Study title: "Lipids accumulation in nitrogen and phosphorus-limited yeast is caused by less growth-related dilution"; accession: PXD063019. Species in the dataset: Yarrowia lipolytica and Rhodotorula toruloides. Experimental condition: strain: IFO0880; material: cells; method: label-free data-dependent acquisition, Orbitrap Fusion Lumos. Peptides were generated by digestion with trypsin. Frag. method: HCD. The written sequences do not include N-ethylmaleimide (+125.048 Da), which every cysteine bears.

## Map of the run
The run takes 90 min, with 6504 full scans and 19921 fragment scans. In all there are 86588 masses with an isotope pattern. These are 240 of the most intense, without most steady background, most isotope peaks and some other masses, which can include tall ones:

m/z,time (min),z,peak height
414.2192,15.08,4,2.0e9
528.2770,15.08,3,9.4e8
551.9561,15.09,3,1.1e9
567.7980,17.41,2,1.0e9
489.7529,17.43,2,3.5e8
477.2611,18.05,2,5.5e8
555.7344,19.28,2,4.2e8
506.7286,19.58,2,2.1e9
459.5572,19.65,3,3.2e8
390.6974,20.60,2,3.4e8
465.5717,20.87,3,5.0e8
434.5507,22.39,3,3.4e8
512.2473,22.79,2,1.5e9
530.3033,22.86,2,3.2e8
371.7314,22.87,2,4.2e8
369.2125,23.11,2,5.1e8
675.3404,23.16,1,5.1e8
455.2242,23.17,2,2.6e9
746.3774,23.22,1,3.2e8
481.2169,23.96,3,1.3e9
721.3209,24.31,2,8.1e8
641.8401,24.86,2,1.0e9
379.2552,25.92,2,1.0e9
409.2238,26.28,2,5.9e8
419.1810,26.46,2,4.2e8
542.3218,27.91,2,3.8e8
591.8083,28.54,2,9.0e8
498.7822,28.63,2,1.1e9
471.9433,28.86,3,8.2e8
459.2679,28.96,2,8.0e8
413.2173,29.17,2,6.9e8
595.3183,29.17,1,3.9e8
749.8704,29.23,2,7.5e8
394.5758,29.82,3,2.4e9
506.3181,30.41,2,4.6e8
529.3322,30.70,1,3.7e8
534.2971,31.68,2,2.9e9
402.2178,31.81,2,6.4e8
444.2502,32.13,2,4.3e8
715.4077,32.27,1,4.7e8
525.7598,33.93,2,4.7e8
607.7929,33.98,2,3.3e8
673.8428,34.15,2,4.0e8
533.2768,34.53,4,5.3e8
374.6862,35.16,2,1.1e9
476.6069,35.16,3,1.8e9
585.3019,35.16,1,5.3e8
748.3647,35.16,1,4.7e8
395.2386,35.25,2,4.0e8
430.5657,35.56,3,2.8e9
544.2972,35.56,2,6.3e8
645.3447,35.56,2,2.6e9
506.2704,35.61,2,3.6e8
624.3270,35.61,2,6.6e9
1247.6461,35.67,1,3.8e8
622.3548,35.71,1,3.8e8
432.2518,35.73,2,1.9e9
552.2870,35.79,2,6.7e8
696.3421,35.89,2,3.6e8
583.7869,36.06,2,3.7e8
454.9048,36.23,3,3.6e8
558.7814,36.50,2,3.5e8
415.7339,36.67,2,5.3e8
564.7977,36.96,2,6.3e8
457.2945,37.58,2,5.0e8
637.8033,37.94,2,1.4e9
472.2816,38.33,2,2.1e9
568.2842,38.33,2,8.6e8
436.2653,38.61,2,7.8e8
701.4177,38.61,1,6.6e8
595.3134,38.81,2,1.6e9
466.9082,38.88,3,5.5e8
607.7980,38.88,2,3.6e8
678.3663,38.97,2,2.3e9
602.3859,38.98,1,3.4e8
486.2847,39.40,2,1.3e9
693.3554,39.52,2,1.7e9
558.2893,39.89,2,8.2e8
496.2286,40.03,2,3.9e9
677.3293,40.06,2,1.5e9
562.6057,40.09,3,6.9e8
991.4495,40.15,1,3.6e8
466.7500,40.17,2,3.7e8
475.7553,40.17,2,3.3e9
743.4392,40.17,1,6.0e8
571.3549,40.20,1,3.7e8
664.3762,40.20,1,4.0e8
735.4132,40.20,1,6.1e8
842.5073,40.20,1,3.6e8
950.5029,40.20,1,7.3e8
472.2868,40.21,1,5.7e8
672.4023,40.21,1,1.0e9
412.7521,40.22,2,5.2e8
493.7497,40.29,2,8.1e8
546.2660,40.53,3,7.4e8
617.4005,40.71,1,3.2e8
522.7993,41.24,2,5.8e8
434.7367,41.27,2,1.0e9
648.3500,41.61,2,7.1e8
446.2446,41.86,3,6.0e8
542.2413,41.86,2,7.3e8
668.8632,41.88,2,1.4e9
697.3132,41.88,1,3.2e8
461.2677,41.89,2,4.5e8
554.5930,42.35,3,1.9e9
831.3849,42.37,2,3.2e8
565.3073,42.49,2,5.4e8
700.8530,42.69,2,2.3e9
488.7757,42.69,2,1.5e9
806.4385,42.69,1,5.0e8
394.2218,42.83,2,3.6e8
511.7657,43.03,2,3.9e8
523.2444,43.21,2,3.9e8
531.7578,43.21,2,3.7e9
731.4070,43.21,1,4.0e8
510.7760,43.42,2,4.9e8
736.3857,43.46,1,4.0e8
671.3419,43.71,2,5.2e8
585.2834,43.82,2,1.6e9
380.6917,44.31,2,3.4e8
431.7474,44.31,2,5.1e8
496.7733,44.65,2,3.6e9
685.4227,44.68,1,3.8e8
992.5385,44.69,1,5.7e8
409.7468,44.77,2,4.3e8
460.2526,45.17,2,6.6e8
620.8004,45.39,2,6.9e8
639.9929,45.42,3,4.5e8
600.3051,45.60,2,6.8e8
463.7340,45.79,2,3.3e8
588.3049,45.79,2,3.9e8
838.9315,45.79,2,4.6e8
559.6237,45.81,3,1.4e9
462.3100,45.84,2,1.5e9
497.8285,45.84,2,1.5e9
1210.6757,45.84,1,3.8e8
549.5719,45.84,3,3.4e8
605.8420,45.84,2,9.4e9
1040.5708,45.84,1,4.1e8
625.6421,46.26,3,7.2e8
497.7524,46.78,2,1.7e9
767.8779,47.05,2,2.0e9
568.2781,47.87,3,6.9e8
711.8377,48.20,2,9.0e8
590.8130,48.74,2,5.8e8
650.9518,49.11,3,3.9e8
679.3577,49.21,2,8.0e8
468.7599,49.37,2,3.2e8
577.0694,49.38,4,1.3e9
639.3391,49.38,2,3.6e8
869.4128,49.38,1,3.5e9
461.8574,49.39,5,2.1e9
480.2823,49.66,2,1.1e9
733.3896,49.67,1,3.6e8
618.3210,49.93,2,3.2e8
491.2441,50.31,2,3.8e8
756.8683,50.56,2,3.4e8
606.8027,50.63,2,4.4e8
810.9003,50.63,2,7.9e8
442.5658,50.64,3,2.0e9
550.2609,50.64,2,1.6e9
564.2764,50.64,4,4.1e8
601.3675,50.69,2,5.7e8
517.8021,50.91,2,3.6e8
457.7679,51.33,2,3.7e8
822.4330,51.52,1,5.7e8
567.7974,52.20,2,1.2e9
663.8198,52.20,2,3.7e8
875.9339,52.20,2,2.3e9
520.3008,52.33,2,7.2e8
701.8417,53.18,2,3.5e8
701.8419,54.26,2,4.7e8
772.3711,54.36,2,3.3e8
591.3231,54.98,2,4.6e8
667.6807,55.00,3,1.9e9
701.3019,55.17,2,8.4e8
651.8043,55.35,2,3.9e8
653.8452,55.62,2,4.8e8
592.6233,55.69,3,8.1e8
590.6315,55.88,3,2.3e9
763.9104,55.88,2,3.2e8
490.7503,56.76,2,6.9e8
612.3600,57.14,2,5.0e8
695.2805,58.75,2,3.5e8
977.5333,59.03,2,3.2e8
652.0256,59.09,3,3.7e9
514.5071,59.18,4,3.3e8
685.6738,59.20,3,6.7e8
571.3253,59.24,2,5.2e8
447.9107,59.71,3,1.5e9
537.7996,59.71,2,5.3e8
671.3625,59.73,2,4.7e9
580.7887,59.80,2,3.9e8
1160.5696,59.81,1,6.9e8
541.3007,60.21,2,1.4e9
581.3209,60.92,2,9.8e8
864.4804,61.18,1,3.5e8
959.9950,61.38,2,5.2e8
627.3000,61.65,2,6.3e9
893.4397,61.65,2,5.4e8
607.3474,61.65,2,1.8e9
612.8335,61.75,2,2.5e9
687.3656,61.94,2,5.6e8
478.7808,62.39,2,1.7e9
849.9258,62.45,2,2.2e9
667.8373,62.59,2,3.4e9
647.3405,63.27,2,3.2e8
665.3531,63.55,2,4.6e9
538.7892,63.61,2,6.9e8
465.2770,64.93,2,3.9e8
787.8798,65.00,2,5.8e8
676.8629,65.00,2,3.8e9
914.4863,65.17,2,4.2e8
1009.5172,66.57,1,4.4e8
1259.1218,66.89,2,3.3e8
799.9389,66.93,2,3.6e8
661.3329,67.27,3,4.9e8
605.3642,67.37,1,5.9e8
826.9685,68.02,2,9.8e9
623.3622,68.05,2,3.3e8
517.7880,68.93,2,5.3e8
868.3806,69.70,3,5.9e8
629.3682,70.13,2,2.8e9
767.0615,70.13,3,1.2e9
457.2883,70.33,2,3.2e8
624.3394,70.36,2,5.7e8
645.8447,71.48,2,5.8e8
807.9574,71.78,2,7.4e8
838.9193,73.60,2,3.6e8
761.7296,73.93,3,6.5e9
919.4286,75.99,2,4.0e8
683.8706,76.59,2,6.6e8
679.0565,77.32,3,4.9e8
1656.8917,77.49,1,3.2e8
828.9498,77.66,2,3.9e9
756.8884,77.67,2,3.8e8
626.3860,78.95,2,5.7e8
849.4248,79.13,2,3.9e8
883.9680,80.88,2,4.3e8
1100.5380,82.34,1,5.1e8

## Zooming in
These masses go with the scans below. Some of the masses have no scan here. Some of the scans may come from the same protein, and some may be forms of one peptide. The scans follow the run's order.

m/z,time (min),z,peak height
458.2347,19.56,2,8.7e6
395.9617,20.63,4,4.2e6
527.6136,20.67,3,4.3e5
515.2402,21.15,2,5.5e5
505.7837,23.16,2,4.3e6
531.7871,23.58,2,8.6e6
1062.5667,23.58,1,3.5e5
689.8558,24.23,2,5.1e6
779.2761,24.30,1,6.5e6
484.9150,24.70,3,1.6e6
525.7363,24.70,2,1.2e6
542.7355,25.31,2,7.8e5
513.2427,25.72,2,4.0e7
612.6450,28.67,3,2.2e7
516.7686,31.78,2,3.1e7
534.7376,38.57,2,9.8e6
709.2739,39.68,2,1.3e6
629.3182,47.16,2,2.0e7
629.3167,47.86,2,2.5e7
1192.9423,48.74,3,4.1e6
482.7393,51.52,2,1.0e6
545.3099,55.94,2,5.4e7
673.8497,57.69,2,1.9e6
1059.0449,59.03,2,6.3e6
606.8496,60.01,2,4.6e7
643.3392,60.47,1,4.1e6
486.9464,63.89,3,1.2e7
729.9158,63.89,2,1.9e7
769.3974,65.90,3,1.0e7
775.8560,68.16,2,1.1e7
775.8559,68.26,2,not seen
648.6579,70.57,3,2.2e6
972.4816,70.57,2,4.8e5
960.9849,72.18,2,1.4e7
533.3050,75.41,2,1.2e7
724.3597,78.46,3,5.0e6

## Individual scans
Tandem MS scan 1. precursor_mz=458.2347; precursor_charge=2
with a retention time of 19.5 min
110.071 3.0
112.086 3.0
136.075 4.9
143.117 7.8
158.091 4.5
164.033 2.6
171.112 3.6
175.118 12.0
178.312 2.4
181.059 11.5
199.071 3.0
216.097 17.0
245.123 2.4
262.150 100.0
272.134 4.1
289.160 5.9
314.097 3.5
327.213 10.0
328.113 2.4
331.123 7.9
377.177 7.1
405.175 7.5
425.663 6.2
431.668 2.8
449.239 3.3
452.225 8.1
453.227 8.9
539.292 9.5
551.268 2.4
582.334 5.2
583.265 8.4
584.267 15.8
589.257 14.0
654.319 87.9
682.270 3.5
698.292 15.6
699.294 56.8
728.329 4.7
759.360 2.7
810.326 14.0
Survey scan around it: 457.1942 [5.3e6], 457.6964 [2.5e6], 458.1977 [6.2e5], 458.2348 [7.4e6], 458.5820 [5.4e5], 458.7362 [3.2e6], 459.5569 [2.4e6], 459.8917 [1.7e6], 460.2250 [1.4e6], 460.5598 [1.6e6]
Suggested sequence: AVRPDDSR
Posterior probability: 98%
Peak assignments:
175.118  y1 +R
262.150  y2 +S
377.177  y3 +D
589.257  y5 +PD
171.112  b2 +AV
327.213  b3 +R
539.292  b5 +PD
654.319  b6 +D
158.091  y1-NH3
245.123  y2-NH3
728.329  y6-NH3
143.117  a2
328.113  internal-PDD
112.086  imm(R-NH3)

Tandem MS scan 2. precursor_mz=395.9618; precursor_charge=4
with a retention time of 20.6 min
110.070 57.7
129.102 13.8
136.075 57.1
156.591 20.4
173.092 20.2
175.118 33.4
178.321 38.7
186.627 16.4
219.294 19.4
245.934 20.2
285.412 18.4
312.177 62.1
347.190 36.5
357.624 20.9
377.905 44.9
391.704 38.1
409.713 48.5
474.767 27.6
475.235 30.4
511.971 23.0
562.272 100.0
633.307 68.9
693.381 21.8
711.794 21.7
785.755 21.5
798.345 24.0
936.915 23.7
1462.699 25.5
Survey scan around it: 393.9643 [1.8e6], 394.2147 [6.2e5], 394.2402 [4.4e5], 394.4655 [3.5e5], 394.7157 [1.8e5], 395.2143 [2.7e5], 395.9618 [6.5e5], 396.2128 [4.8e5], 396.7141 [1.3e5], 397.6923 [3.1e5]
Suggested sequence: KAELHQQLASYHR
Posterior probability: 90%
Peak assignments:
175.118  y1 +R
312.177  y2 +H
156.591  y2++
475.235  y3 +Y
562.272  y4 +S
633.307  y5 +A
474.767  b8++
409.713  b7-NH3++
391.704  p-NH3++++
110.070  imm(H)
136.075  imm(Y)

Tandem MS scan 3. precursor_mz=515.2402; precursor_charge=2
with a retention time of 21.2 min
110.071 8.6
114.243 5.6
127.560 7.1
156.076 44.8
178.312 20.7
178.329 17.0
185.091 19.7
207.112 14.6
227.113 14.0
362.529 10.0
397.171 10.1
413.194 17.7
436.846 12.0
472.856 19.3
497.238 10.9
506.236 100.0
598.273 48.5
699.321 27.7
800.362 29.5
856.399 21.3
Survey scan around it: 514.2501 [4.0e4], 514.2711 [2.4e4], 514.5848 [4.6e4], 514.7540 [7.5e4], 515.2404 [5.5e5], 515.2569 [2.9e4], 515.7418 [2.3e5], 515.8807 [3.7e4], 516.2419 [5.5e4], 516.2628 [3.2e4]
Suggested sequence: QTTTGQWAH
Posterior probability: 99%
Peak assignments:
156.076  y1 +H
227.113  y2 +A
413.194  y3 +W
598.273  y5 +GQ
699.321  y6 +T
800.362  y7 +T
856.399  b8-H2O
506.236  p-H2O++
110.071  imm(H)

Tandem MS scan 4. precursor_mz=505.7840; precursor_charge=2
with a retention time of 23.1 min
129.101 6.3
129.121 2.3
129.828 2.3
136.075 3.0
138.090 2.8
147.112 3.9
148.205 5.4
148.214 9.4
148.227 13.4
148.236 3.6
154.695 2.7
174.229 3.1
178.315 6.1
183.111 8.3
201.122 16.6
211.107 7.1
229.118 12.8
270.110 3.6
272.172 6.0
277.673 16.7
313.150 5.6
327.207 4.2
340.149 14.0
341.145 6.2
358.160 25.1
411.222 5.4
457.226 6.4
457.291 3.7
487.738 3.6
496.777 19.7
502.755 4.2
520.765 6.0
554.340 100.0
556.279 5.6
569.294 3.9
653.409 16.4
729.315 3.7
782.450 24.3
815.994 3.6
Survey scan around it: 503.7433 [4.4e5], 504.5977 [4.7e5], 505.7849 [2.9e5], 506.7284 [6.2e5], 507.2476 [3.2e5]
Suggested sequence: EVEVPGKPR
Posterior probability: 99%
Peak assignments:
272.172  y2 +PR
457.291  y4 +GK
554.340  y5 +P
277.673  y5++
653.409  y6 +V
327.207  y6++
782.450  y7 +E
229.118  b2 +EV
358.160  b3 +E
457.226  b4 +V
211.107  b2-H2O
340.149  b3-H2O
201.122  a2
496.777  p-H2O++

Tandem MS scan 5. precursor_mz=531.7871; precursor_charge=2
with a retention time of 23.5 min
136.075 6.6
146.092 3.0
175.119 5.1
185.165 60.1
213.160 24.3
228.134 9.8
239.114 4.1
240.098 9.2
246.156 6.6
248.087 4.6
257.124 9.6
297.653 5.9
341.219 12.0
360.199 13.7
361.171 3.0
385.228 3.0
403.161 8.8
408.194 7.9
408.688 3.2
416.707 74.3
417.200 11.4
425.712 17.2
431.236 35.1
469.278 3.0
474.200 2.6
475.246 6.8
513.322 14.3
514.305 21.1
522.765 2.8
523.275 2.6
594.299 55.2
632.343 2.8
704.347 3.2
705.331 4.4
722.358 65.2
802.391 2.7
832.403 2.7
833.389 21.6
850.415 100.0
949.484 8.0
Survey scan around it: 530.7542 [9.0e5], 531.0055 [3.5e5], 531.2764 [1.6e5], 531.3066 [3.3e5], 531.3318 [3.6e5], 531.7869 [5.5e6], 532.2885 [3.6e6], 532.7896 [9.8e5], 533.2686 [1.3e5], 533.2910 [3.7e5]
Suggested sequence: LVQQYANAR
Posterior probability: 99%
Peak assignments:
175.119  y1 +R
246.156  y2 +A
360.199  y3 +N
431.236  y4 +A
594.299  y5 +Y
297.653  y5++
722.358  y6 +Q
850.415  y7 +Q
425.712  y7++
949.484  y8 +V
475.246  y8++
213.160  b2 +LV
341.219  b3 +Q
469.278  b4 +Q
632.343  b5 +Y
705.331  y6-NH3
833.389  y7-NH3
417.200  y7-NH3++
185.165  a2
523.275  p-NH3++
228.134  internal-VQ
257.124  internal-QQ
136.075  imm(Y)

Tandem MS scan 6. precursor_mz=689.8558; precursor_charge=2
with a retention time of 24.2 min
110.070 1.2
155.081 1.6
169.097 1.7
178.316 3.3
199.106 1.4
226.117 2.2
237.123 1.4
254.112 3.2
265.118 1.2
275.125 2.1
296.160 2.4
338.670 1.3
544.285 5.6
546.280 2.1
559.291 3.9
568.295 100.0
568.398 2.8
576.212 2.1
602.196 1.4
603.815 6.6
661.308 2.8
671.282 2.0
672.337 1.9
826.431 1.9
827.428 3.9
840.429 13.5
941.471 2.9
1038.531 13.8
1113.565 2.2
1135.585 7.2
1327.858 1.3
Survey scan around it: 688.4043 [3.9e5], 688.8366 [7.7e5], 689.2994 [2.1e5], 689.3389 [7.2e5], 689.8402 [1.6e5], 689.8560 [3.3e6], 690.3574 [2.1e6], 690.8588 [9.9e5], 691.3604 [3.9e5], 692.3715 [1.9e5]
Suggested sequence: ATAPPTPAQPGQSR
Posterior probability: 99%
Peak assignments:
544.285  y5
672.337  y6 +Q
840.429  y8 +PA
941.471  y9 +T
1038.531  y10 +P
1135.585  y11 +P
568.295  y11++
603.815  y12++ +A
559.291  y11-H2O++
155.081  b2-H2O
226.117  b3-H2O
169.097  internal-AP
199.106  internal-PT
296.160  internal-PPT

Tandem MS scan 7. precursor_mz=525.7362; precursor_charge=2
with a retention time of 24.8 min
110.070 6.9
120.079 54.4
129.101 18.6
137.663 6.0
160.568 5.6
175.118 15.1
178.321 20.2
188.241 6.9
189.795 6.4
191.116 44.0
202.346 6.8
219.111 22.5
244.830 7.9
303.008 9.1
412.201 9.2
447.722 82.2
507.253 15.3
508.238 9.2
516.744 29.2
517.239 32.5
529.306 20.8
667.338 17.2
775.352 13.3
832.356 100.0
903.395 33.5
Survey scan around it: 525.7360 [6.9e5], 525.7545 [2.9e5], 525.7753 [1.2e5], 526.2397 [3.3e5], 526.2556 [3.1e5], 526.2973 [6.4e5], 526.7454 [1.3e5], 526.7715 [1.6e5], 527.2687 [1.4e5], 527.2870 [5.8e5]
Suggested sequence: FAGACNSQK
Posterior probability: 90%
Peak assignments:
775.352  y6
832.356  y7 +G
903.395  y8 +A
219.111  b2 +FA
129.101  y1-H2O
191.116  a2
120.079  imm(F)

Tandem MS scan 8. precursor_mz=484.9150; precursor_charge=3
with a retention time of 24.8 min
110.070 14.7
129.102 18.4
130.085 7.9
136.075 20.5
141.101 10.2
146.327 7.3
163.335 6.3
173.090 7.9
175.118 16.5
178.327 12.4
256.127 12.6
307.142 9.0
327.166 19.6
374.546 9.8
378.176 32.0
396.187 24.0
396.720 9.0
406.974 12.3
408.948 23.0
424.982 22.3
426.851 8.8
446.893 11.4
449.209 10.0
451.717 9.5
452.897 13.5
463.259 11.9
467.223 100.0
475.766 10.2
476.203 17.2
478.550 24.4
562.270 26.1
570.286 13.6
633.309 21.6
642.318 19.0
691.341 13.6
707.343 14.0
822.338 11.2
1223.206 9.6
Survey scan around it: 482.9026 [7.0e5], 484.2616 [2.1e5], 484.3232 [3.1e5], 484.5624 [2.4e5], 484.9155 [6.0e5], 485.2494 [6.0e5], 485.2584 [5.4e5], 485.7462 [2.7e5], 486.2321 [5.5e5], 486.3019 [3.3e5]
Against scan 2, this peptide measures about 128.09 Da lighter. Recurring here: scan 2's y1, y4 and y5.
Suggested sequence: AELHQQLASYHR
Posterior probability: 99%
Peak assignments:
175.118  y1 +R
562.270  y4 +SYH
633.309  y5 +A
570.286  y9++
691.341  y11++ +EL
707.343  b6
173.090  a2
110.070  imm(H)
136.075  imm(Y)

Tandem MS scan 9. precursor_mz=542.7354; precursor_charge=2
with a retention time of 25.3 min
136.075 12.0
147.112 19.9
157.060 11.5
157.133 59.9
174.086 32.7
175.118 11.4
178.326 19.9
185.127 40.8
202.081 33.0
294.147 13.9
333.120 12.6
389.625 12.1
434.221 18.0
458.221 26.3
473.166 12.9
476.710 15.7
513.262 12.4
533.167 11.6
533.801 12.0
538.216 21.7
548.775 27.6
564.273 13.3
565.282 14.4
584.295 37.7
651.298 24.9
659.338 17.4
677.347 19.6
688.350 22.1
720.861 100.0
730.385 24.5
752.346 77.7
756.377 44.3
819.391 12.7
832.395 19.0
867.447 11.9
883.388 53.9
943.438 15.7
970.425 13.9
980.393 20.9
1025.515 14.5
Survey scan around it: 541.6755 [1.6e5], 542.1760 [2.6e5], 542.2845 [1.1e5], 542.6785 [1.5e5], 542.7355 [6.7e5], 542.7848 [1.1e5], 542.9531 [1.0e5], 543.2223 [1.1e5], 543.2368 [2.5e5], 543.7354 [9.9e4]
Suggested sequence: NSMTLDEM(ox)K
Posterior probability: 99%
Peak assignments:
147.112  y1 +K
294.147  y2 +M(ox)
538.216  y4 +DE
651.298  y5 +L
752.346  y6 +T
883.388  y7 +M
970.425  y8 +S
202.081  b2 +NS
333.120  b3 +M
688.350  y6-CH4SO
819.391  y7-CH4SO
476.710  y8-H2O++
174.086  a2

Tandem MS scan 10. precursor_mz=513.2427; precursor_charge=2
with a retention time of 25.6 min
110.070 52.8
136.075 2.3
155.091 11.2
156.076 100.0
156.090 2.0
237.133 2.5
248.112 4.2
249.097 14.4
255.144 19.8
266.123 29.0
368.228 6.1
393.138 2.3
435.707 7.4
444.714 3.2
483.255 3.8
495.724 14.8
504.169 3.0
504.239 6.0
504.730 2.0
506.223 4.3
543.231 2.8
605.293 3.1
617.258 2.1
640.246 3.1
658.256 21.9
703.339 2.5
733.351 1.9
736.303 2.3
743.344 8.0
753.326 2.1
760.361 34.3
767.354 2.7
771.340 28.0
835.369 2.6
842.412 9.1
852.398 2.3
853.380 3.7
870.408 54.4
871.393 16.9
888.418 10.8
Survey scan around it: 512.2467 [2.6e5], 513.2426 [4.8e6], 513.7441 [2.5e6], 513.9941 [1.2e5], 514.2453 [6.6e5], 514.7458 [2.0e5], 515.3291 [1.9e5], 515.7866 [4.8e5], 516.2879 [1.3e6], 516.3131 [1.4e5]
Suggested sequence: HQGGYDIVH
Posterior probability: 99%
Peak assignments:
156.076  y1 +H
255.144  y2 +V
368.228  y3 +I
483.255  y4 +D
703.339  y6 +GY
760.361  y7 +G
888.418  y8 +Q
444.714  y8++
266.123  b2 +HQ
543.231  b5 +GGY
658.256  b6 +D
771.340  b7 +I
870.408  b8 +V
435.707  b8++
237.133  y2-H2O
871.393  y8-NH3
248.112  b2-H2O
249.097  b2-NH3
640.246  b6-H2O
753.326  b7-H2O
852.398  b8-H2O
853.380  b8-NH3
743.344  a7
842.412  a8
504.239  p-H2O++
504.730  p-NH3++
393.138  internal-GGYD
110.070  imm(H)
136.075  imm(Y)

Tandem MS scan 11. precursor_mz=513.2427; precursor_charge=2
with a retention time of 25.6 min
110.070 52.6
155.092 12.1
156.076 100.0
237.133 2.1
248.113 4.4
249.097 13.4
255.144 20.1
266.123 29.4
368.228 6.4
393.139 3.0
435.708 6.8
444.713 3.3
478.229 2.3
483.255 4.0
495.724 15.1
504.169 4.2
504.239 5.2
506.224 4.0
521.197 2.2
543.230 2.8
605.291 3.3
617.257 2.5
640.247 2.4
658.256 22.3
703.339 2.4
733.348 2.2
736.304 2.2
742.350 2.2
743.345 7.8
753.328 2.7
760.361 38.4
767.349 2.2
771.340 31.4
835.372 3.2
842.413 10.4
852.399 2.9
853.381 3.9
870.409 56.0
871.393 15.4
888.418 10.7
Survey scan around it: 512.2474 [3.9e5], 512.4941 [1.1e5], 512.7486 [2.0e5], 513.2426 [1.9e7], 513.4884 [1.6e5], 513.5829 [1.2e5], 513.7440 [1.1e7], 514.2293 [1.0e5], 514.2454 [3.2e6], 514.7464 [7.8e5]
The same precursor as scan 10 and at about the same time. Shared peaks include that scan's y1, y2, y3, y4, y6, y7, y8 and y8++.
Suggested sequence: HQGGYDIVH
Posterior probability: 99%
Peak assignments:
156.076  y1 +H
255.144  y2 +V
368.228  y3 +I
483.255  y4 +D
703.339  y6 +GY
760.361  y7 +G
888.418  y8 +Q
444.713  y8++
266.123  b2 +HQ
543.230  b5 +GGY
658.256  b6 +D
771.340  b7 +I
870.409  b8 +V
435.708  b8++
237.133  y2-H2O
742.350  y7-H2O
871.393  y8-NH3
248.113  b2-H2O
249.097  b2-NH3
640.247  b6-H2O
753.328  b7-H2O
852.399  b8-H2O
853.381  b8-NH3
743.345  a7
842.413  a8
504.239  p-H2O++
393.139  internal-GGYD
110.070  imm(H)

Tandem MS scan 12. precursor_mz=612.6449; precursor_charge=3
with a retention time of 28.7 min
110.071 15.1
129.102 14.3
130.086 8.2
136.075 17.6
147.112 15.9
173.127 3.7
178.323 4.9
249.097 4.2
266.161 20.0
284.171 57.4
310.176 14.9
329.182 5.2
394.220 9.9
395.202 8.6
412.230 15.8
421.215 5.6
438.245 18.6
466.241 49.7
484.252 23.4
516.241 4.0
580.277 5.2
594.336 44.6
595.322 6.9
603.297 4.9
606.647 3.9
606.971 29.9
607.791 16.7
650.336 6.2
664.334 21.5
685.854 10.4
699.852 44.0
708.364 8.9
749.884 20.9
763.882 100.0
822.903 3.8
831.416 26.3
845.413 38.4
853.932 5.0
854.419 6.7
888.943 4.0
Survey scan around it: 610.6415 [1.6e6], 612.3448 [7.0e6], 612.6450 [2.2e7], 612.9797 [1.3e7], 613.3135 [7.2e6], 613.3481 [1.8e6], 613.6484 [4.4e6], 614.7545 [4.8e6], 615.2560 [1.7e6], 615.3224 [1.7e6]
Suggested sequence: RETEVERENALAQYK
Posterior probability: 90%
Peak assignments:
147.112  y1 +K
310.176  y2 +Y
516.241  b4
607.791  b10++
664.334  b11++ +L
699.852  b12++ +A
763.882  b13++ +Q
845.413  b14++ +Y
129.102  y1-H2O
130.086  y1-NH3
831.416  y14-H2O++
606.647  p-H2O+++
606.971  p-NH3+++
136.075  imm(Y)

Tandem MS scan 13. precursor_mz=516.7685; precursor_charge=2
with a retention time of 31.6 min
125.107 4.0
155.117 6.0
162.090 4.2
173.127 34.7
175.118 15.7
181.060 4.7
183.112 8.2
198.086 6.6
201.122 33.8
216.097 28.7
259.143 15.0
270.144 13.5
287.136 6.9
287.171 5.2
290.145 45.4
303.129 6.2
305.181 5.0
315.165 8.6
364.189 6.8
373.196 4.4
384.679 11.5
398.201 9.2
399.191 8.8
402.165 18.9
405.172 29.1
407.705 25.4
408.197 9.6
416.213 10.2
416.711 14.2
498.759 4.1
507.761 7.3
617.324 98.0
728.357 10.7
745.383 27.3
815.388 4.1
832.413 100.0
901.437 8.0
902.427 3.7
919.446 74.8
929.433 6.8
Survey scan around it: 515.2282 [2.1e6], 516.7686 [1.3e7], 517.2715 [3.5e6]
Suggested sequence: LSSQVIDDR
Posterior probability: 99%
Peak assignments:
175.118  y1 +R
290.145  y2 +D
405.172  y3 +D
617.324  y5 +VI
745.383  y6 +Q
373.196  y6++
832.413  y7 +S
416.711  y7++
919.446  y8 +S
201.122  b2 +LS
416.213  b4 +SQ
728.357  y6-NH3
364.189  y6-H2O++
815.388  y7-NH3
407.705  y7-H2O++
408.197  y7-NH3++
901.437  y8-H2O
902.427  y8-NH3
183.112  b2-H2O
270.144  b3-H2O
398.201  b4-H2O
399.191  b4-NH3
173.127  a2
507.761  p-H2O++
198.086  internal-SQ-H2O
216.097  internal-SQ
303.129  internal-SSQ
315.165  internal-SQV

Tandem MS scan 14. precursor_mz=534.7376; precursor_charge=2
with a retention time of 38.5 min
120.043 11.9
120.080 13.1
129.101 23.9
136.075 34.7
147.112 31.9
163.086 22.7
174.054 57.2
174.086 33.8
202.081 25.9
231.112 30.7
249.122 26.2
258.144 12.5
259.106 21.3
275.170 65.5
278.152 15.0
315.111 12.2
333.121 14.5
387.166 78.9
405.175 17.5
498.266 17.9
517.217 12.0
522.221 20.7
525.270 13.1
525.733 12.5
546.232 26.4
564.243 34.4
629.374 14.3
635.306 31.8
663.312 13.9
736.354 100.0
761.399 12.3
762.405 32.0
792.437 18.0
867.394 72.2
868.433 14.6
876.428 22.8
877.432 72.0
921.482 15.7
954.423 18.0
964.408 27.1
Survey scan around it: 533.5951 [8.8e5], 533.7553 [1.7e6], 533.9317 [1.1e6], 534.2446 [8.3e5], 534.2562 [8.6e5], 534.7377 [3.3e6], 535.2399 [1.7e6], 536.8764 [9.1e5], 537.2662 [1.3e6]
Relative to scan 9, this peptide measures about 16.00 Da lighter. Shared peaks include that scan's b2, b3 and y1. Moved by the same mass: that scan's y2 to 278.152, y4 to 522.221, y5 to 635.306, y6 to 736.354, y7 to 867.394.
Suggested sequence: NSMTLDEMK
Posterior probability: 99%
Peak assignments:
147.112  y1 +K
278.152  y2 +M
522.221  y4 +DE
635.306  y5 +L
736.354  y6 +T
867.394  y7 +M
954.423  y8 +S
202.081  b2 +NS
333.121  b3 +M
129.101  y1-H2O
315.111  b3-H2O
174.086  a2
525.733  p-H2O++

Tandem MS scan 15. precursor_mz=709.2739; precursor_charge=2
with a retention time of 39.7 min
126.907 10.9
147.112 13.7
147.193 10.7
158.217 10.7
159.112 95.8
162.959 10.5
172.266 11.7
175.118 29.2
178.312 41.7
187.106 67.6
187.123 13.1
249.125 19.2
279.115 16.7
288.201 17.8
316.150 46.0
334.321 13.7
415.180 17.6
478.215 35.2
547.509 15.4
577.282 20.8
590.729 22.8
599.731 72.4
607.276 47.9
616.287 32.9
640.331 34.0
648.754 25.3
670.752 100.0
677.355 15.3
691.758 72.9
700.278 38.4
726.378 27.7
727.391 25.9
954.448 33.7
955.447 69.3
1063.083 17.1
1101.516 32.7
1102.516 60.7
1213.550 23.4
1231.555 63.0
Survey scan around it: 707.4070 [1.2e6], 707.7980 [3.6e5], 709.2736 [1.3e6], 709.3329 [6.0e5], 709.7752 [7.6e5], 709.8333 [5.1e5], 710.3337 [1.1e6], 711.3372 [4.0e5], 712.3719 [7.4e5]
Suggested sequence: not identified

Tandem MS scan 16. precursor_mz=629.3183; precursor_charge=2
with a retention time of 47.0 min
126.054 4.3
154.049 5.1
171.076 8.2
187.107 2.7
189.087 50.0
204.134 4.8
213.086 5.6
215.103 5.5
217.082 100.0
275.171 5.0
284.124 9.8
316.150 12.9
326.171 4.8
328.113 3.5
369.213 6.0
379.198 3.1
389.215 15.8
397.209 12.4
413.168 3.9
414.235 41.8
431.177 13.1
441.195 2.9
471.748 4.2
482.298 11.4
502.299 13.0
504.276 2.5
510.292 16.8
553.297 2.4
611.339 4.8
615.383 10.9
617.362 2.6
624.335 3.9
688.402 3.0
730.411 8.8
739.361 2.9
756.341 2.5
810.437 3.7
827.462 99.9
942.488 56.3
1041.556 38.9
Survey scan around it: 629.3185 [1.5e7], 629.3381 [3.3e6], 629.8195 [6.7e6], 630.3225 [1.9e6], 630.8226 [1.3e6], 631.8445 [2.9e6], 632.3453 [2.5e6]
Suggested sequence: SEVDPDIINAGK
Posterior probability: 99%
Peak assignments:
204.134  y2 +GK
275.171  y3 +A
389.215  y4 +N
502.299  y5 +I
615.383  y6 +I
730.411  y7 +D
827.462  y8 +P
414.235  y8++
942.488  y9 +D
471.748  y9++
1041.556  y10 +V
217.082  b2 +SE
316.150  b3 +V
431.177  b4 +D
756.341  b7 +PDI
187.107  y2-NH3
810.437  y8-NH3
413.168  b4-H2O
189.087  a2
213.086  internal-DP
215.103  internal-VD
326.171  internal-PDI
328.113  internal-DPD
441.195  internal-EVDP
553.297  internal-PDIIN
624.335  internal-PDIINA

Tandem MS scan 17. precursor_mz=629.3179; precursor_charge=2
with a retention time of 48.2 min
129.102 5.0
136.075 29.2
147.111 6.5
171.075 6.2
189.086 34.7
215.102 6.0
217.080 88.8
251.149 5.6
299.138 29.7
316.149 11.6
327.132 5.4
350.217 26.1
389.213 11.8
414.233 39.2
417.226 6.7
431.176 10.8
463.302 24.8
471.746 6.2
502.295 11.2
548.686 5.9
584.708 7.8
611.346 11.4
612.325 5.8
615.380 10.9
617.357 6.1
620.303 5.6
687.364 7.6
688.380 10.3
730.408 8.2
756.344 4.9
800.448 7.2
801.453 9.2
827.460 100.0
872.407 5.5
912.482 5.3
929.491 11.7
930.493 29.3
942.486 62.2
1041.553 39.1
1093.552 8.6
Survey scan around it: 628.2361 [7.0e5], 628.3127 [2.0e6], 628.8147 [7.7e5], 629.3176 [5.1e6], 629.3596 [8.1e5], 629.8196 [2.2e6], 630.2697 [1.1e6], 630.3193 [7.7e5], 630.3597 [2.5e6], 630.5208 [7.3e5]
The same precursor as scan 16. Recurring here: that scan's y5, y6, y7, y8, y8++, y9, y9++ and y10.
Suggested sequence: SEVDPDIINAGK
Posterior probability: 99%
Peak assignments:
147.111  y1 +K
389.213  y4 +NAG
502.295  y5 +I
615.380  y6 +I
730.408  y7 +D
827.460  y8 +P
414.233  y8++
942.486  y9 +D
471.746  y9++
1041.553  y10 +V
217.080  b2 +SE
316.149  b3 +V
431.176  b4 +D
756.344  b7 +PDI
129.102  y1-H2O
189.086  a2
215.102  internal-VD

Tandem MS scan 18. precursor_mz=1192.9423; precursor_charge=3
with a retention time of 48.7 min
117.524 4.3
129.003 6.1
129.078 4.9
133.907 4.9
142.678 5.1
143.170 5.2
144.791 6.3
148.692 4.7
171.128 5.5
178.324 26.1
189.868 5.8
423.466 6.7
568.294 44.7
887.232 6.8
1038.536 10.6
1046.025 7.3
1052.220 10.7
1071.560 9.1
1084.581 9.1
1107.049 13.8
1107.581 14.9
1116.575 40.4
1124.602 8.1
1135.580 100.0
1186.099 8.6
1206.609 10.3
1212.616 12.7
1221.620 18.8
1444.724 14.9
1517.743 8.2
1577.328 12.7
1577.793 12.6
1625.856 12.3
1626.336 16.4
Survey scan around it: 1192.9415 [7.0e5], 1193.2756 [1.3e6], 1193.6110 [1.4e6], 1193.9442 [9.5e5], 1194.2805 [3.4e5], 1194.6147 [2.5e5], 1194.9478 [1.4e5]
Against scan 6, this peptide measures about 2198.11 Da heavier. Shared peaks include scan 6's y10, y11 and y11++.
Suggested sequence: GTAPPPPAPPAQRPPSTASASVYATAPPTPAQPGQSR
Posterior probability: 60%
Close rivals: none of these, 40%
Peak assignments:
1038.536  y10
1135.580  y11 +P
568.294  y11++
1206.609  y12 +A
1444.724  y29++
1577.328  y32++ +PPA
1625.856  y33++ +P
1116.575  y34+++ +P
1186.099  b25++
1221.620  b26++ +A
1212.616  b26-H2O++

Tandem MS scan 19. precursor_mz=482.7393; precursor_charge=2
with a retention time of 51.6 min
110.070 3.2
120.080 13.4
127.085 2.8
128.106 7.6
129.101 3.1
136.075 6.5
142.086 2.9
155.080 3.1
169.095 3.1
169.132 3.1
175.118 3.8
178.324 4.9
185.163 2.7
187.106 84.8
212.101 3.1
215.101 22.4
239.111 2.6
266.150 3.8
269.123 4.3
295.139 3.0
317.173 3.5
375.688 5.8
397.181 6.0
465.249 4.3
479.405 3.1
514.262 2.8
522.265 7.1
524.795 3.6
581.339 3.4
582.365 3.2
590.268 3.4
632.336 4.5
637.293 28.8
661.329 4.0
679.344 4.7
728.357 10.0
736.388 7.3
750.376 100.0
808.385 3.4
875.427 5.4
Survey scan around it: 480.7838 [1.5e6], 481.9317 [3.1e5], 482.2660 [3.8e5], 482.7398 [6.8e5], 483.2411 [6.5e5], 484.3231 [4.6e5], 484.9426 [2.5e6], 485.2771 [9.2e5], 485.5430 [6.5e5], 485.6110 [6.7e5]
Suggested sequence: DVLDREFA
Posterior probability: 99%
Peak assignments:
522.265  y4
637.293  y5 +D
750.376  y6 +L
375.688  y6++
215.101  b2 +DV
728.357  b6
875.427  b7 +F
187.106  a2
514.262  internal-LDRE
120.080  imm(F)

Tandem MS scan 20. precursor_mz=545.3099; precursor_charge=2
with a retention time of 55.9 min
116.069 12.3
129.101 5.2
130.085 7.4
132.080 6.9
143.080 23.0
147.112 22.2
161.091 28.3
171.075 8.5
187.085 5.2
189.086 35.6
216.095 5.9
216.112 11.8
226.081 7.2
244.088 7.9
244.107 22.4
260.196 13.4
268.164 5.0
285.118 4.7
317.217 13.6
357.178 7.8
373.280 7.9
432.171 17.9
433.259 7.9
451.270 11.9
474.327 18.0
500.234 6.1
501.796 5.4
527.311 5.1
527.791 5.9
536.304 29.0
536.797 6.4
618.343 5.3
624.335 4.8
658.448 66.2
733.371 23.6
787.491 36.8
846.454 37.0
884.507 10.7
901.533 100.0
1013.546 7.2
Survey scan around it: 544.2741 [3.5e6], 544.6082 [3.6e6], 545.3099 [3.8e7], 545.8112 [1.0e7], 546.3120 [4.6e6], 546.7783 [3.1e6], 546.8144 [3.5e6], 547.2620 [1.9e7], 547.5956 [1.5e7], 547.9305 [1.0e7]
Suggested sequence: STNEIATLIK
Posterior probability: 99%
Peak assignments:
147.112  y1 +K
260.196  y2 +I
373.280  y3 +L
474.327  y4 +T
658.448  y6 +IA
787.491  y7 +E
901.533  y8 +N
451.270  y8++
501.796  y9++ +T
189.086  b2 +ST
432.171  b4 +NE
129.101  y1-H2O
130.085  y1-NH3
884.507  y8-NH3
171.075  b2-H2O
285.118  b3-H2O
161.091  a2
536.304  p-H2O++
536.797  p-NH3++
357.178  internal-NEI
Further peaks fit a co-eluting peptide: GWLDEATVAK/2 at m/z 545.28, with b2 244.107, y3 317.217, y6 618.343, y7 733.371, y8 846.454

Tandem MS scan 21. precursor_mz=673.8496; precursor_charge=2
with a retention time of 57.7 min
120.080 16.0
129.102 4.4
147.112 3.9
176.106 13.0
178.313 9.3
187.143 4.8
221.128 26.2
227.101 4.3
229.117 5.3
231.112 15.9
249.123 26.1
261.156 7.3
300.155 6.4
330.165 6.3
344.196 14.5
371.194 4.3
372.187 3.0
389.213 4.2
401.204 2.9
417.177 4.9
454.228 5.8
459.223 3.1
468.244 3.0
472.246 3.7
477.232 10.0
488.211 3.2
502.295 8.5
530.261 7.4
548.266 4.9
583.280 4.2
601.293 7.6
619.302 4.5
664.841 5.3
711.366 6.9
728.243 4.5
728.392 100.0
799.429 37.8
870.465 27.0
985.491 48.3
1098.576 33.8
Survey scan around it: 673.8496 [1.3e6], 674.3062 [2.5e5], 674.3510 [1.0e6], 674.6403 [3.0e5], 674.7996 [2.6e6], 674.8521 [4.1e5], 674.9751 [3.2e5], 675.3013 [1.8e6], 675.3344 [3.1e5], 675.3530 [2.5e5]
Suggested sequence: FTLDAAPELQNK
Posterior probability: 99%
Peak assignments:
147.112  y1 +K
261.156  y2 +N
389.213  y3 +Q
502.295  y4 +L
728.392  y6 +PE
799.429  y7 +A
870.465  y8 +A
985.491  y9 +D
1098.576  y10 +L
249.123  b2 +FT
477.232  b4 +LD
548.266  b5 +A
619.302  b6 +A
129.102  y1-H2O
372.187  y3-NH3
711.366  y6-NH3
231.112  b2-H2O
344.196  b3-H2O
459.223  b4-H2O
530.261  b5-H2O
601.293  b6-H2O
221.128  a2
664.841  p-H2O++
227.101  internal-PE
229.117  internal-LD
300.155  internal-LDA
330.165  internal-TLD
371.194  internal-ELQ
401.204  internal-TLDA
468.244  internal-PELQ
120.080  imm(F)

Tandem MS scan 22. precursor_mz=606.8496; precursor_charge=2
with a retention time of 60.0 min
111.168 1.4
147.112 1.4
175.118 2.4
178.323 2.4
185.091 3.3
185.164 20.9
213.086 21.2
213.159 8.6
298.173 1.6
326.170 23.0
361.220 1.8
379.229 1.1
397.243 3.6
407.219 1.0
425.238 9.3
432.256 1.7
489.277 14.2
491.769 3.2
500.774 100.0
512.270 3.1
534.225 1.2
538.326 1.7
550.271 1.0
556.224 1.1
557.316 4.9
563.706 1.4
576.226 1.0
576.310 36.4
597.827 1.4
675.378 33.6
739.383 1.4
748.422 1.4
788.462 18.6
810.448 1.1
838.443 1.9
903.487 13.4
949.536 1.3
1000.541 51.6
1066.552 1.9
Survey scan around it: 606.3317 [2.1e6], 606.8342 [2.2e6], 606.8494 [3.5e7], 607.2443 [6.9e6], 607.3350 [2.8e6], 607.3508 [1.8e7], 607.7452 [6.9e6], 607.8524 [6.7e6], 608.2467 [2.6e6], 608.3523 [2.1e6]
Suggested sequence: VLPDIVSGAVSR
Posterior probability: 99%
Peak assignments:
175.118  y1 +R
361.220  y3 +VS
432.256  y4 +A
489.277  y5 +G
576.310  y6 +S
675.378  y7 +V
788.462  y8 +I
903.487  y9 +D
1000.541  y10 +P
500.774  y10++
557.316  y11++ +L
213.159  b2 +VL
425.238  b4 +PD
538.326  b5 +I
491.769  y10-H2O++
185.164  a2
397.243  a4
185.091  internal-PD-CO
213.086  internal-PD
326.170  internal-LPD
512.270  internal-PDIVS

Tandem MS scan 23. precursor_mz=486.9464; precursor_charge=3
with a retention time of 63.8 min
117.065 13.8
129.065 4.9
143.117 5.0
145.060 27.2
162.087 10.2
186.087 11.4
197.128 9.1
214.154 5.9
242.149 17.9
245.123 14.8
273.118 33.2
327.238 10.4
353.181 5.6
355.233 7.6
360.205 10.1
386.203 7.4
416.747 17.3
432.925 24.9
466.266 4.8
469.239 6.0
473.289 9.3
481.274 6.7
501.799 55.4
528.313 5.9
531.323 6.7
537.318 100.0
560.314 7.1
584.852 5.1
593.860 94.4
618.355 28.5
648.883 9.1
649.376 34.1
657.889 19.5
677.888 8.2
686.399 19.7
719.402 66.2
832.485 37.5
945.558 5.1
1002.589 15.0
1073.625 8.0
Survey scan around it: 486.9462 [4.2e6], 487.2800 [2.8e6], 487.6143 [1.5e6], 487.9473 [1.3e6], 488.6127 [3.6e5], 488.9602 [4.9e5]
Suggested sequence: SGQLAGLLTSIRDK
Posterior probability: 99%
Peak assignments:
531.323  y4
618.355  y5 +S
719.402  y6 +T
360.205  y6++
832.485  y7 +L
416.747  y7++
473.289  y8++ +L
1002.589  y9 +G
501.799  y9++
1073.625  y10 +A
537.318  y10++
593.860  y11++ +L
657.889  y12++ +Q
686.399  y13++ +G
145.060  b2 +SG
273.118  b3 +Q
386.203  b4 +L
528.313  y10-H2O++
584.852  y11-H2O++
648.883  y12-H2O++
649.376  y12-NH3++
677.888  y13-NH3++
117.065  a2
245.123  a3
481.274  p-NH3+++
129.065  internal-AG
186.087  internal-GQ
214.154  internal-QL-CO
242.149  internal-QL
355.233  internal-LAGL

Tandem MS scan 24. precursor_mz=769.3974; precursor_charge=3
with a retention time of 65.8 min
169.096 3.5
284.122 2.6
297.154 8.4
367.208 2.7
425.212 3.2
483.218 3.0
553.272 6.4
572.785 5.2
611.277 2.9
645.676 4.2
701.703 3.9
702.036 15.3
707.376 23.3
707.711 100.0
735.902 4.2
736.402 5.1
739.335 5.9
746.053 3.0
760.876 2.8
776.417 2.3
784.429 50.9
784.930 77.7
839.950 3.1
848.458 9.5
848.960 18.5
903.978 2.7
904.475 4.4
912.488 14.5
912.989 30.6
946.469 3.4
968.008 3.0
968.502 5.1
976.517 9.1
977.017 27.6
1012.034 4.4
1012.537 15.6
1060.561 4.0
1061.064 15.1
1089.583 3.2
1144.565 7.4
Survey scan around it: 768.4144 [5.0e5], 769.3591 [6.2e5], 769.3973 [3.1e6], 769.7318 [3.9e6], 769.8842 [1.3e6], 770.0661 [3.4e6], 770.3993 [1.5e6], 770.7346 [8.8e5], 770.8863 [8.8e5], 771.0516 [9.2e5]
Suggested sequence: ADPAQQQPPQRPMLNIFGAAR
Posterior probability: 90%
Peak assignments:
1089.583  y10
735.902  y13++ +PQR
784.429  y14++ +P
848.458  y15++ +Q
912.488  y16++ +Q
976.517  y17++ +Q
1012.034  y18++ +A
1060.561  y19++ +P
707.376  y19+++
284.122  b3 +ADP
483.218  b5 +AQ
611.277  b6 +Q
739.335  b7 +Q
839.950  y15-NH3++
903.978  y16-NH3++
968.008  y17-NH3++
297.154  internal-PAQ
425.212  internal-PAQQ
553.272  internal-PAQQQ
736.402  y13++ isotope
784.930  y14++ isotope
848.960  y15++ isotope
904.475  y16-NH3++ isotope
912.989  y16++ isotope
968.502  y17-NH3++ isotope

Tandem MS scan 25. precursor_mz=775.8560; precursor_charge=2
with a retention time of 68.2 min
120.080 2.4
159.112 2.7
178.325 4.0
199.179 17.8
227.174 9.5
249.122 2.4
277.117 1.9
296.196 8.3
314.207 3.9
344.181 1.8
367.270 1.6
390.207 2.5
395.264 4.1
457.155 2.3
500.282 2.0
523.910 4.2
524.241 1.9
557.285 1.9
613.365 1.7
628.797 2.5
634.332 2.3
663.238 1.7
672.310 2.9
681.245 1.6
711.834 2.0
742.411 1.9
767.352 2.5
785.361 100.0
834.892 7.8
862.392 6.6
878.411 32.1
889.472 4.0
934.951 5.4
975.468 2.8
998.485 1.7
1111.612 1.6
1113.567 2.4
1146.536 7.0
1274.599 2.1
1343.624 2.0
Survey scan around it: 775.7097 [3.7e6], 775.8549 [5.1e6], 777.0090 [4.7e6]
Suggested sequence: FEQGNLCMLTGGR
Posterior probability: 90%
Peak assignments:
390.207  y4
634.332  y6 +ML
862.392  y7 +C
975.468  y8 +L
1146.536  y10 +GN
1274.599  y11 +Q
277.117  b2 +FE
628.797  y11-H2O++
249.122  a2
767.352  p-NH3++
120.080  imm(F)

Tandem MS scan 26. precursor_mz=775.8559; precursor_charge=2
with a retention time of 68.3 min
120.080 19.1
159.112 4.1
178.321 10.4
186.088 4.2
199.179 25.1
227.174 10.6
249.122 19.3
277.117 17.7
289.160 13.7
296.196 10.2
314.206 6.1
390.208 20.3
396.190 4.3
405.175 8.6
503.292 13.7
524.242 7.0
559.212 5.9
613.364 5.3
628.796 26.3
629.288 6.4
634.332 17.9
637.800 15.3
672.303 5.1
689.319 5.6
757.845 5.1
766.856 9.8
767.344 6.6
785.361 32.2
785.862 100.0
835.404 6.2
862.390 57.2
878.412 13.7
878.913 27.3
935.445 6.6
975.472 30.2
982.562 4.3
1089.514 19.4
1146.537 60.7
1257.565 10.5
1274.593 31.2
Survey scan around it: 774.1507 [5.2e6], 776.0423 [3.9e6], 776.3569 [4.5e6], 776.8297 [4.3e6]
The same precursor as scan 25 and at about the same time. The peaks in common include that scan's b2, y4, y6, y7, y8, y10 and y11.
Suggested sequence: FEQGNLCMLTGGR
Posterior probability: 99%
Peak assignments:
289.160  y3 +GGR
390.208  y4 +T
503.292  y5 +L
634.332  y6 +M
862.390  y7 +C
975.472  y8 +L
1089.514  y9 +N
1146.537  y10 +G
1274.593  y11 +Q
637.800  y11++
277.117  b2 +FE
405.175  b3 +Q
689.319  b6 +GNL
1257.565  y11-NH3
628.796  y11-H2O++
629.288  y11-NH3++
559.212  b5-NH3
672.303  b6-NH3
249.122  a2
766.856  p-H2O++
767.344  p-NH3++
186.088  internal-QG
120.080  imm(F)

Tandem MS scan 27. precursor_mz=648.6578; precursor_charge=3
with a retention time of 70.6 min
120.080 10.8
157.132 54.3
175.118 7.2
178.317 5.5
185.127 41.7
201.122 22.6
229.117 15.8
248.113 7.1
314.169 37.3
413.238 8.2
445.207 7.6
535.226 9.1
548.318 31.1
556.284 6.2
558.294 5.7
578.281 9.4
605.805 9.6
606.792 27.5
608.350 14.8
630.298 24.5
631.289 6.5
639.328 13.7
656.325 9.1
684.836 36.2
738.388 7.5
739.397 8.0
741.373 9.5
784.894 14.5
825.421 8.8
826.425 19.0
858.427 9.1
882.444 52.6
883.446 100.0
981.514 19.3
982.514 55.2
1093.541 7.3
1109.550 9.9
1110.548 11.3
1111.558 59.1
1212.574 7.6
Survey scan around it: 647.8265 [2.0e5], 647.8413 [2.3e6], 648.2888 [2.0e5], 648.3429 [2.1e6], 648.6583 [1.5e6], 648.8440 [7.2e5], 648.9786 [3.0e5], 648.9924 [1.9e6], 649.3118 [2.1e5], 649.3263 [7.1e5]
Suggested sequence: DLFSIGVGPSSSHTVGPMR
Posterior probability: 90%
Peak assignments:
175.118  y1 +R
578.281  y11++
1212.574  y12 +G
606.792  y12++
656.325  y13++ +V
684.836  y14++ +G
741.373  y15++ +I
784.894  y16++ +S
858.427  y17++ +F
229.117  b2 +DL
445.207  b4-H2O
558.294  b5-H2O
201.122  a2
120.080  imm(F)

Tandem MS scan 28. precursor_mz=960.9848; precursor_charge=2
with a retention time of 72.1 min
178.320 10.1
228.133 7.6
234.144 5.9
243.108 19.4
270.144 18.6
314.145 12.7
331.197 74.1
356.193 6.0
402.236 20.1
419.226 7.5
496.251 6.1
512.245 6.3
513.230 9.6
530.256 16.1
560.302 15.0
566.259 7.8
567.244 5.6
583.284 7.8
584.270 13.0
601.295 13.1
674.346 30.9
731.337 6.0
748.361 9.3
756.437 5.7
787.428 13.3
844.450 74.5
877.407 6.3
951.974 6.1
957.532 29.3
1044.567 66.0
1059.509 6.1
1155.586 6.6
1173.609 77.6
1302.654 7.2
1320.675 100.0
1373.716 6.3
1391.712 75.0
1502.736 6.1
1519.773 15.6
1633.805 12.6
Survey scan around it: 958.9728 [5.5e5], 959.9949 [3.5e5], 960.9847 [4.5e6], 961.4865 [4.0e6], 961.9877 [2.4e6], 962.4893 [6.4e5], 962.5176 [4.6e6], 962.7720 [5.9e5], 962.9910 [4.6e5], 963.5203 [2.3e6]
Suggested sequence: SSINQAFESLGLNGTAPSK
Posterior probability: 99%
Peak assignments:
234.144  y2 +SK
331.197  y3 +P
402.236  y4 +A
560.302  y6 +GT
674.346  y7 +N
787.428  y8 +L
844.450  y9 +G
957.532  y10 +L
1044.567  y11 +S
1173.609  y12 +E
1320.675  y13 +F
1391.712  y14 +A
1519.773  y15 +Q
1633.805  y16 +N
530.256  b5
601.295  b6 +A
748.361  b7 +F
877.407  b8 +E
270.144  b3-H2O
512.245  b5-H2O
513.230  b5-NH3
583.284  b6-H2O
584.270  b6-NH3
731.337  b7-NH3
1059.509  b10-H2O
951.974  p-H2O++
228.133  internal-IN
243.108  internal-NQ
314.145  internal-NQA
356.193  internal-INQ

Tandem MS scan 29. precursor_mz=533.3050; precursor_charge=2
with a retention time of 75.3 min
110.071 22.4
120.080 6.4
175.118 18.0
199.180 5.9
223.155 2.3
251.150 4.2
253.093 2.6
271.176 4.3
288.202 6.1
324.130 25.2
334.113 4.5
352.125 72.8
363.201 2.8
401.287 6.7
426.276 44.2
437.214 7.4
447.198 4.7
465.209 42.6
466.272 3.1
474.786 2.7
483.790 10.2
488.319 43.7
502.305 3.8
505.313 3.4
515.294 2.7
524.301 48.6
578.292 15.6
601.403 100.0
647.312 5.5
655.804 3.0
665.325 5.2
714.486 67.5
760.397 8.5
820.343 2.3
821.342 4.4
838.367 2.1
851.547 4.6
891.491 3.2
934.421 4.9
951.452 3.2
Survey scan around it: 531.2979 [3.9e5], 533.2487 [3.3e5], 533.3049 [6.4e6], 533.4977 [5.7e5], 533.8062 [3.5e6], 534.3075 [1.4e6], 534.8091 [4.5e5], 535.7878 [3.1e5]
Suggested sequence: (ac)-GDHLLSILR
Posterior probability: 99%
Peak assignments:
175.118  y1 +R
288.202  y2 +L
401.287  y3 +I
488.319  y4 +S
601.403  y5 +L
714.486  y6 +L
851.547  y7 +H
426.276  y7++
483.790  y8++ +D
352.125  b3 +(ac)-GDH
465.209  b4 +L
578.292  b5 +L
665.325  b6 +S
891.491  b8 +IL
271.176  y2-NH3
474.786  y8-H2O++
334.113  b3-H2O
447.198  b4-H2O
647.312  b6-H2O
760.397  b7-H2O
324.130  a3
437.214  a4
524.301  p-H2O++
223.155  internal-HL-CO
251.150  internal-HL
253.093  internal-DH
110.071  imm(H)

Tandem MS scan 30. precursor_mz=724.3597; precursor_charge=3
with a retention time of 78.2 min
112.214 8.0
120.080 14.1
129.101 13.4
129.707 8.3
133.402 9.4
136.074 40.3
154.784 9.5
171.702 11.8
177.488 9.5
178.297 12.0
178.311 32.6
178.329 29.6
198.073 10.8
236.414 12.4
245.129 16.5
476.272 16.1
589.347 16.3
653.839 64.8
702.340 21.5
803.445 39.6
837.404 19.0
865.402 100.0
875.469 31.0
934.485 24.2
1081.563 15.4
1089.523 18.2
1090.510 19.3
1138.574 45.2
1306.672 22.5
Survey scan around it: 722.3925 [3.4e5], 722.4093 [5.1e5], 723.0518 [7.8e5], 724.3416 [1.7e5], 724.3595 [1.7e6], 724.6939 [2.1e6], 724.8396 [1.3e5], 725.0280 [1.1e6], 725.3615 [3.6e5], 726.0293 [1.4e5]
Suggested sequence: VRTDETYPAGFMDVISIEK
Posterior probability: 90%
Peak assignments:
476.272  y4
589.347  y5 +I
803.445  y7 +DV
934.485  y8 +M
1081.563  y9 +F
1138.574  y10 +G
1306.672  y12 +PA
653.839  y12++
702.340  b6
865.402  b7 +Y
1090.510  b10 +PAG
129.101  y1-H2O
120.080  b2-NH3++
837.404  a7
136.074  imm(Y)

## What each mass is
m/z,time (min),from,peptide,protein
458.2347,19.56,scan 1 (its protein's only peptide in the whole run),AVRPDDSR,Gfd2/YDR514C-like C-terminal domain-containing protein (A0A2T0ACV0) (rests on one peptide)
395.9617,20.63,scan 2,KAELHQQLASYHR,P-loop containing nucleoside triphosphate hydrolase protein (A0A2T0AAQ8)
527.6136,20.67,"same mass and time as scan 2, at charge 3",KAELHQQLASYHR,P-loop containing nucleoside triphosphate hydrolase protein (A0A2T0AAQ8)
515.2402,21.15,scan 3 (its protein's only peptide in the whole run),QTTTGQWAH,FGENESH: predicted gene_2.191 protein (A0A0K3CDA2) (rests on one peptide)
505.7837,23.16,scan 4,EVEVPGKPR,Succinyl-CoA:3-ketoacid-coenzyme A transferase (A0A061B1Q2)
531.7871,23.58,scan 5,LVQQYANAR,Proteophosphoglycan ppg4 (A0A0K3CD37)
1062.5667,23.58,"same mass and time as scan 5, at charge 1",LVQQYANAR,Proteophosphoglycan ppg4 (A0A0K3CD37)
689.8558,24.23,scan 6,ATAPPTPAQPGQSR,Proteophosphoglycan ppg4 (A0A0K3CD37)
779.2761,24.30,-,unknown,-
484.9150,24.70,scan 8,AELHQQLASYHR,P-loop containing nucleoside triphosphate hydrolase protein (A0A2T0AAQ8)
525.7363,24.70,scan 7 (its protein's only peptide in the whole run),FAGACNSQK,COX assembly mitochondrial protein (A0A061B8H2) (rests on one peptide)
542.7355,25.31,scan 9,NSMTLDEM(ox)K,PPIase cyclophilin-type domain-containing protein (A0A0K3CKJ1)
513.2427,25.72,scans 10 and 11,HQGGYDIVH,40S ribosomal protein S4 (A0A2T0AHZ5)
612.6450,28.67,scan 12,RETEVERENALAQYK,P-loop containing nucleoside triphosphate hydrolase protein (A0A2T0AAQ8)
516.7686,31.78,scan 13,LSSQVIDDR,PPIase cyclophilin-type domain-containing protein (A0A0K3CKJ1)
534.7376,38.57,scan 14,NSMTLDEMK,PPIase cyclophilin-type domain-containing protein (A0A0K3CKJ1)
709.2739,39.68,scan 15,unknown,-
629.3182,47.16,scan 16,SEVDPDIINAGK,Succinyl-CoA:3-ketoacid-coenzyme A transferase (A0A061B1Q2)
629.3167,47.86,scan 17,SEVDPDIINAGK,Succinyl-CoA:3-ketoacid-coenzyme A transferase (A0A061B1Q2)
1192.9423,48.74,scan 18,GTAPPPPAPPAQRPPSTASASVYATAPPTPAQPGQSR (uncertain),"Proteophosphoglycan ppg4 (A0A0K3CD37), if the peptide is right"
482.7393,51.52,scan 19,DVLDREFA,40S ribosomal protein S4 (A0A2T0AHZ5)
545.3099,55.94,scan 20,STNEIATLIK,P-loop containing nucleoside triphosphate hydrolase protein (A0A2T0AAQ8)
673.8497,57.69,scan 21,FTLDAAPELQNK,PPIase cyclophilin-type domain-containing protein (A0A0K3CKJ1)
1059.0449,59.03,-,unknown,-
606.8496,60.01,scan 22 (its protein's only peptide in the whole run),VLPDIVSGAVSR,BY PROTMAP: gi|647394883|emb|CDR36117.1| RHTO0S01e14576g1_1 [Rhodosporidium toruloides] (A0A0K3C7C5) (rests on one peptide)
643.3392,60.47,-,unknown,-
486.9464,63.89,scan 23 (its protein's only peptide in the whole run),SGQLAGLLTSIRDK,uracil phosphoribosyltransferase (A0A2T0AB60) (rests on one peptide)
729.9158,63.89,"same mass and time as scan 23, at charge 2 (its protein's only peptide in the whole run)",SGQLAGLLTSIRDK,uracil phosphoribosyltransferase (A0A2T0AB60) (rests on one peptide)
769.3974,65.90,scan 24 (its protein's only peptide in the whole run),ADPAQQQPPQRPMLNIFGAAR,RING-type E3 ubiquitin transferase (A0A0K3C4V6) (rests on one peptide)
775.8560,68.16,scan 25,FEQGNLCMLTGGR,40S ribosomal protein S4 (A0A2T0AHZ5)
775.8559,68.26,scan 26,FEQGNLCMLTGGR,40S ribosomal protein S4 (A0A2T0AHZ5)
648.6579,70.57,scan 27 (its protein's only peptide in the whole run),DLFSIGVGPSSSHTVGPMR,RHTO0S13e04324g1_1 (A0A061BAL6) (rests on one peptide)
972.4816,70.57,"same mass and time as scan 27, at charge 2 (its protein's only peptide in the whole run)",DLFSIGVGPSSSHTVGPMR,RHTO0S13e04324g1_1 (A0A061BAL6) (rests on one peptide)
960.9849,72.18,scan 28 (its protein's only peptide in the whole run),SSINQAFESLGLNGTAPSK,ornithine aminotransferase (A0A0K3CFI5) (rests on one peptide)
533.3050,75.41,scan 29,(ac)-GDHLLSILR,Proteophosphoglycan ppg4 (A0A0K3CD37)
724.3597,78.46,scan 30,VRTDETYPAGFMDVISIEK,40S ribosomal protein S4 (A0A2T0AHZ5)

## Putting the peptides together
- Scans 2, 8, 12 and 20: 4 peptides of P-loop containing nucleoside triphosphate hydrolase protein (AAT19DRAFT_14112, A0A2T0AAQ8). These scans cover residues 736-748, 794-808 and 958-967 of its 1135 residues.
- Scans 4, 16 and 17: 2 peptides of Succinyl-CoA:3-ketoacid-coenzyme A transferase (RHTO0S_06e02872g, A0A061B1Q2). These scans cover residues 174-182 and 357-368 of its 519 residues.
- Scans 5, 6 and 29: 3 peptides of Proteophosphoglycan ppg4 (FGENESH: predicted gene_4.97, A0A0K3CD37). These scans cover residues 2-10, 34-47 and 1367-1375 of its 1394 residues. Scan 18 may belong here too.
- Scans 9, 13, 14 and 21: 3 peptides of PPIase cyclophilin-type domain-containing protein (FGENESH: predicted gene_9.162, A0A0K3CKJ1). These scans cover residues 110-121, 246-254 and 471-479 of its 563 residues.
- Scans 10, 11, 19, 25, 26 and 30: 4 peptides of 40S ribosomal protein S4 (AAT19DRAFT_8696, A0A2T0AHZ5). These scans cover residues 76-94, 175-187, 201-209 and 212-219 of its 264 residues.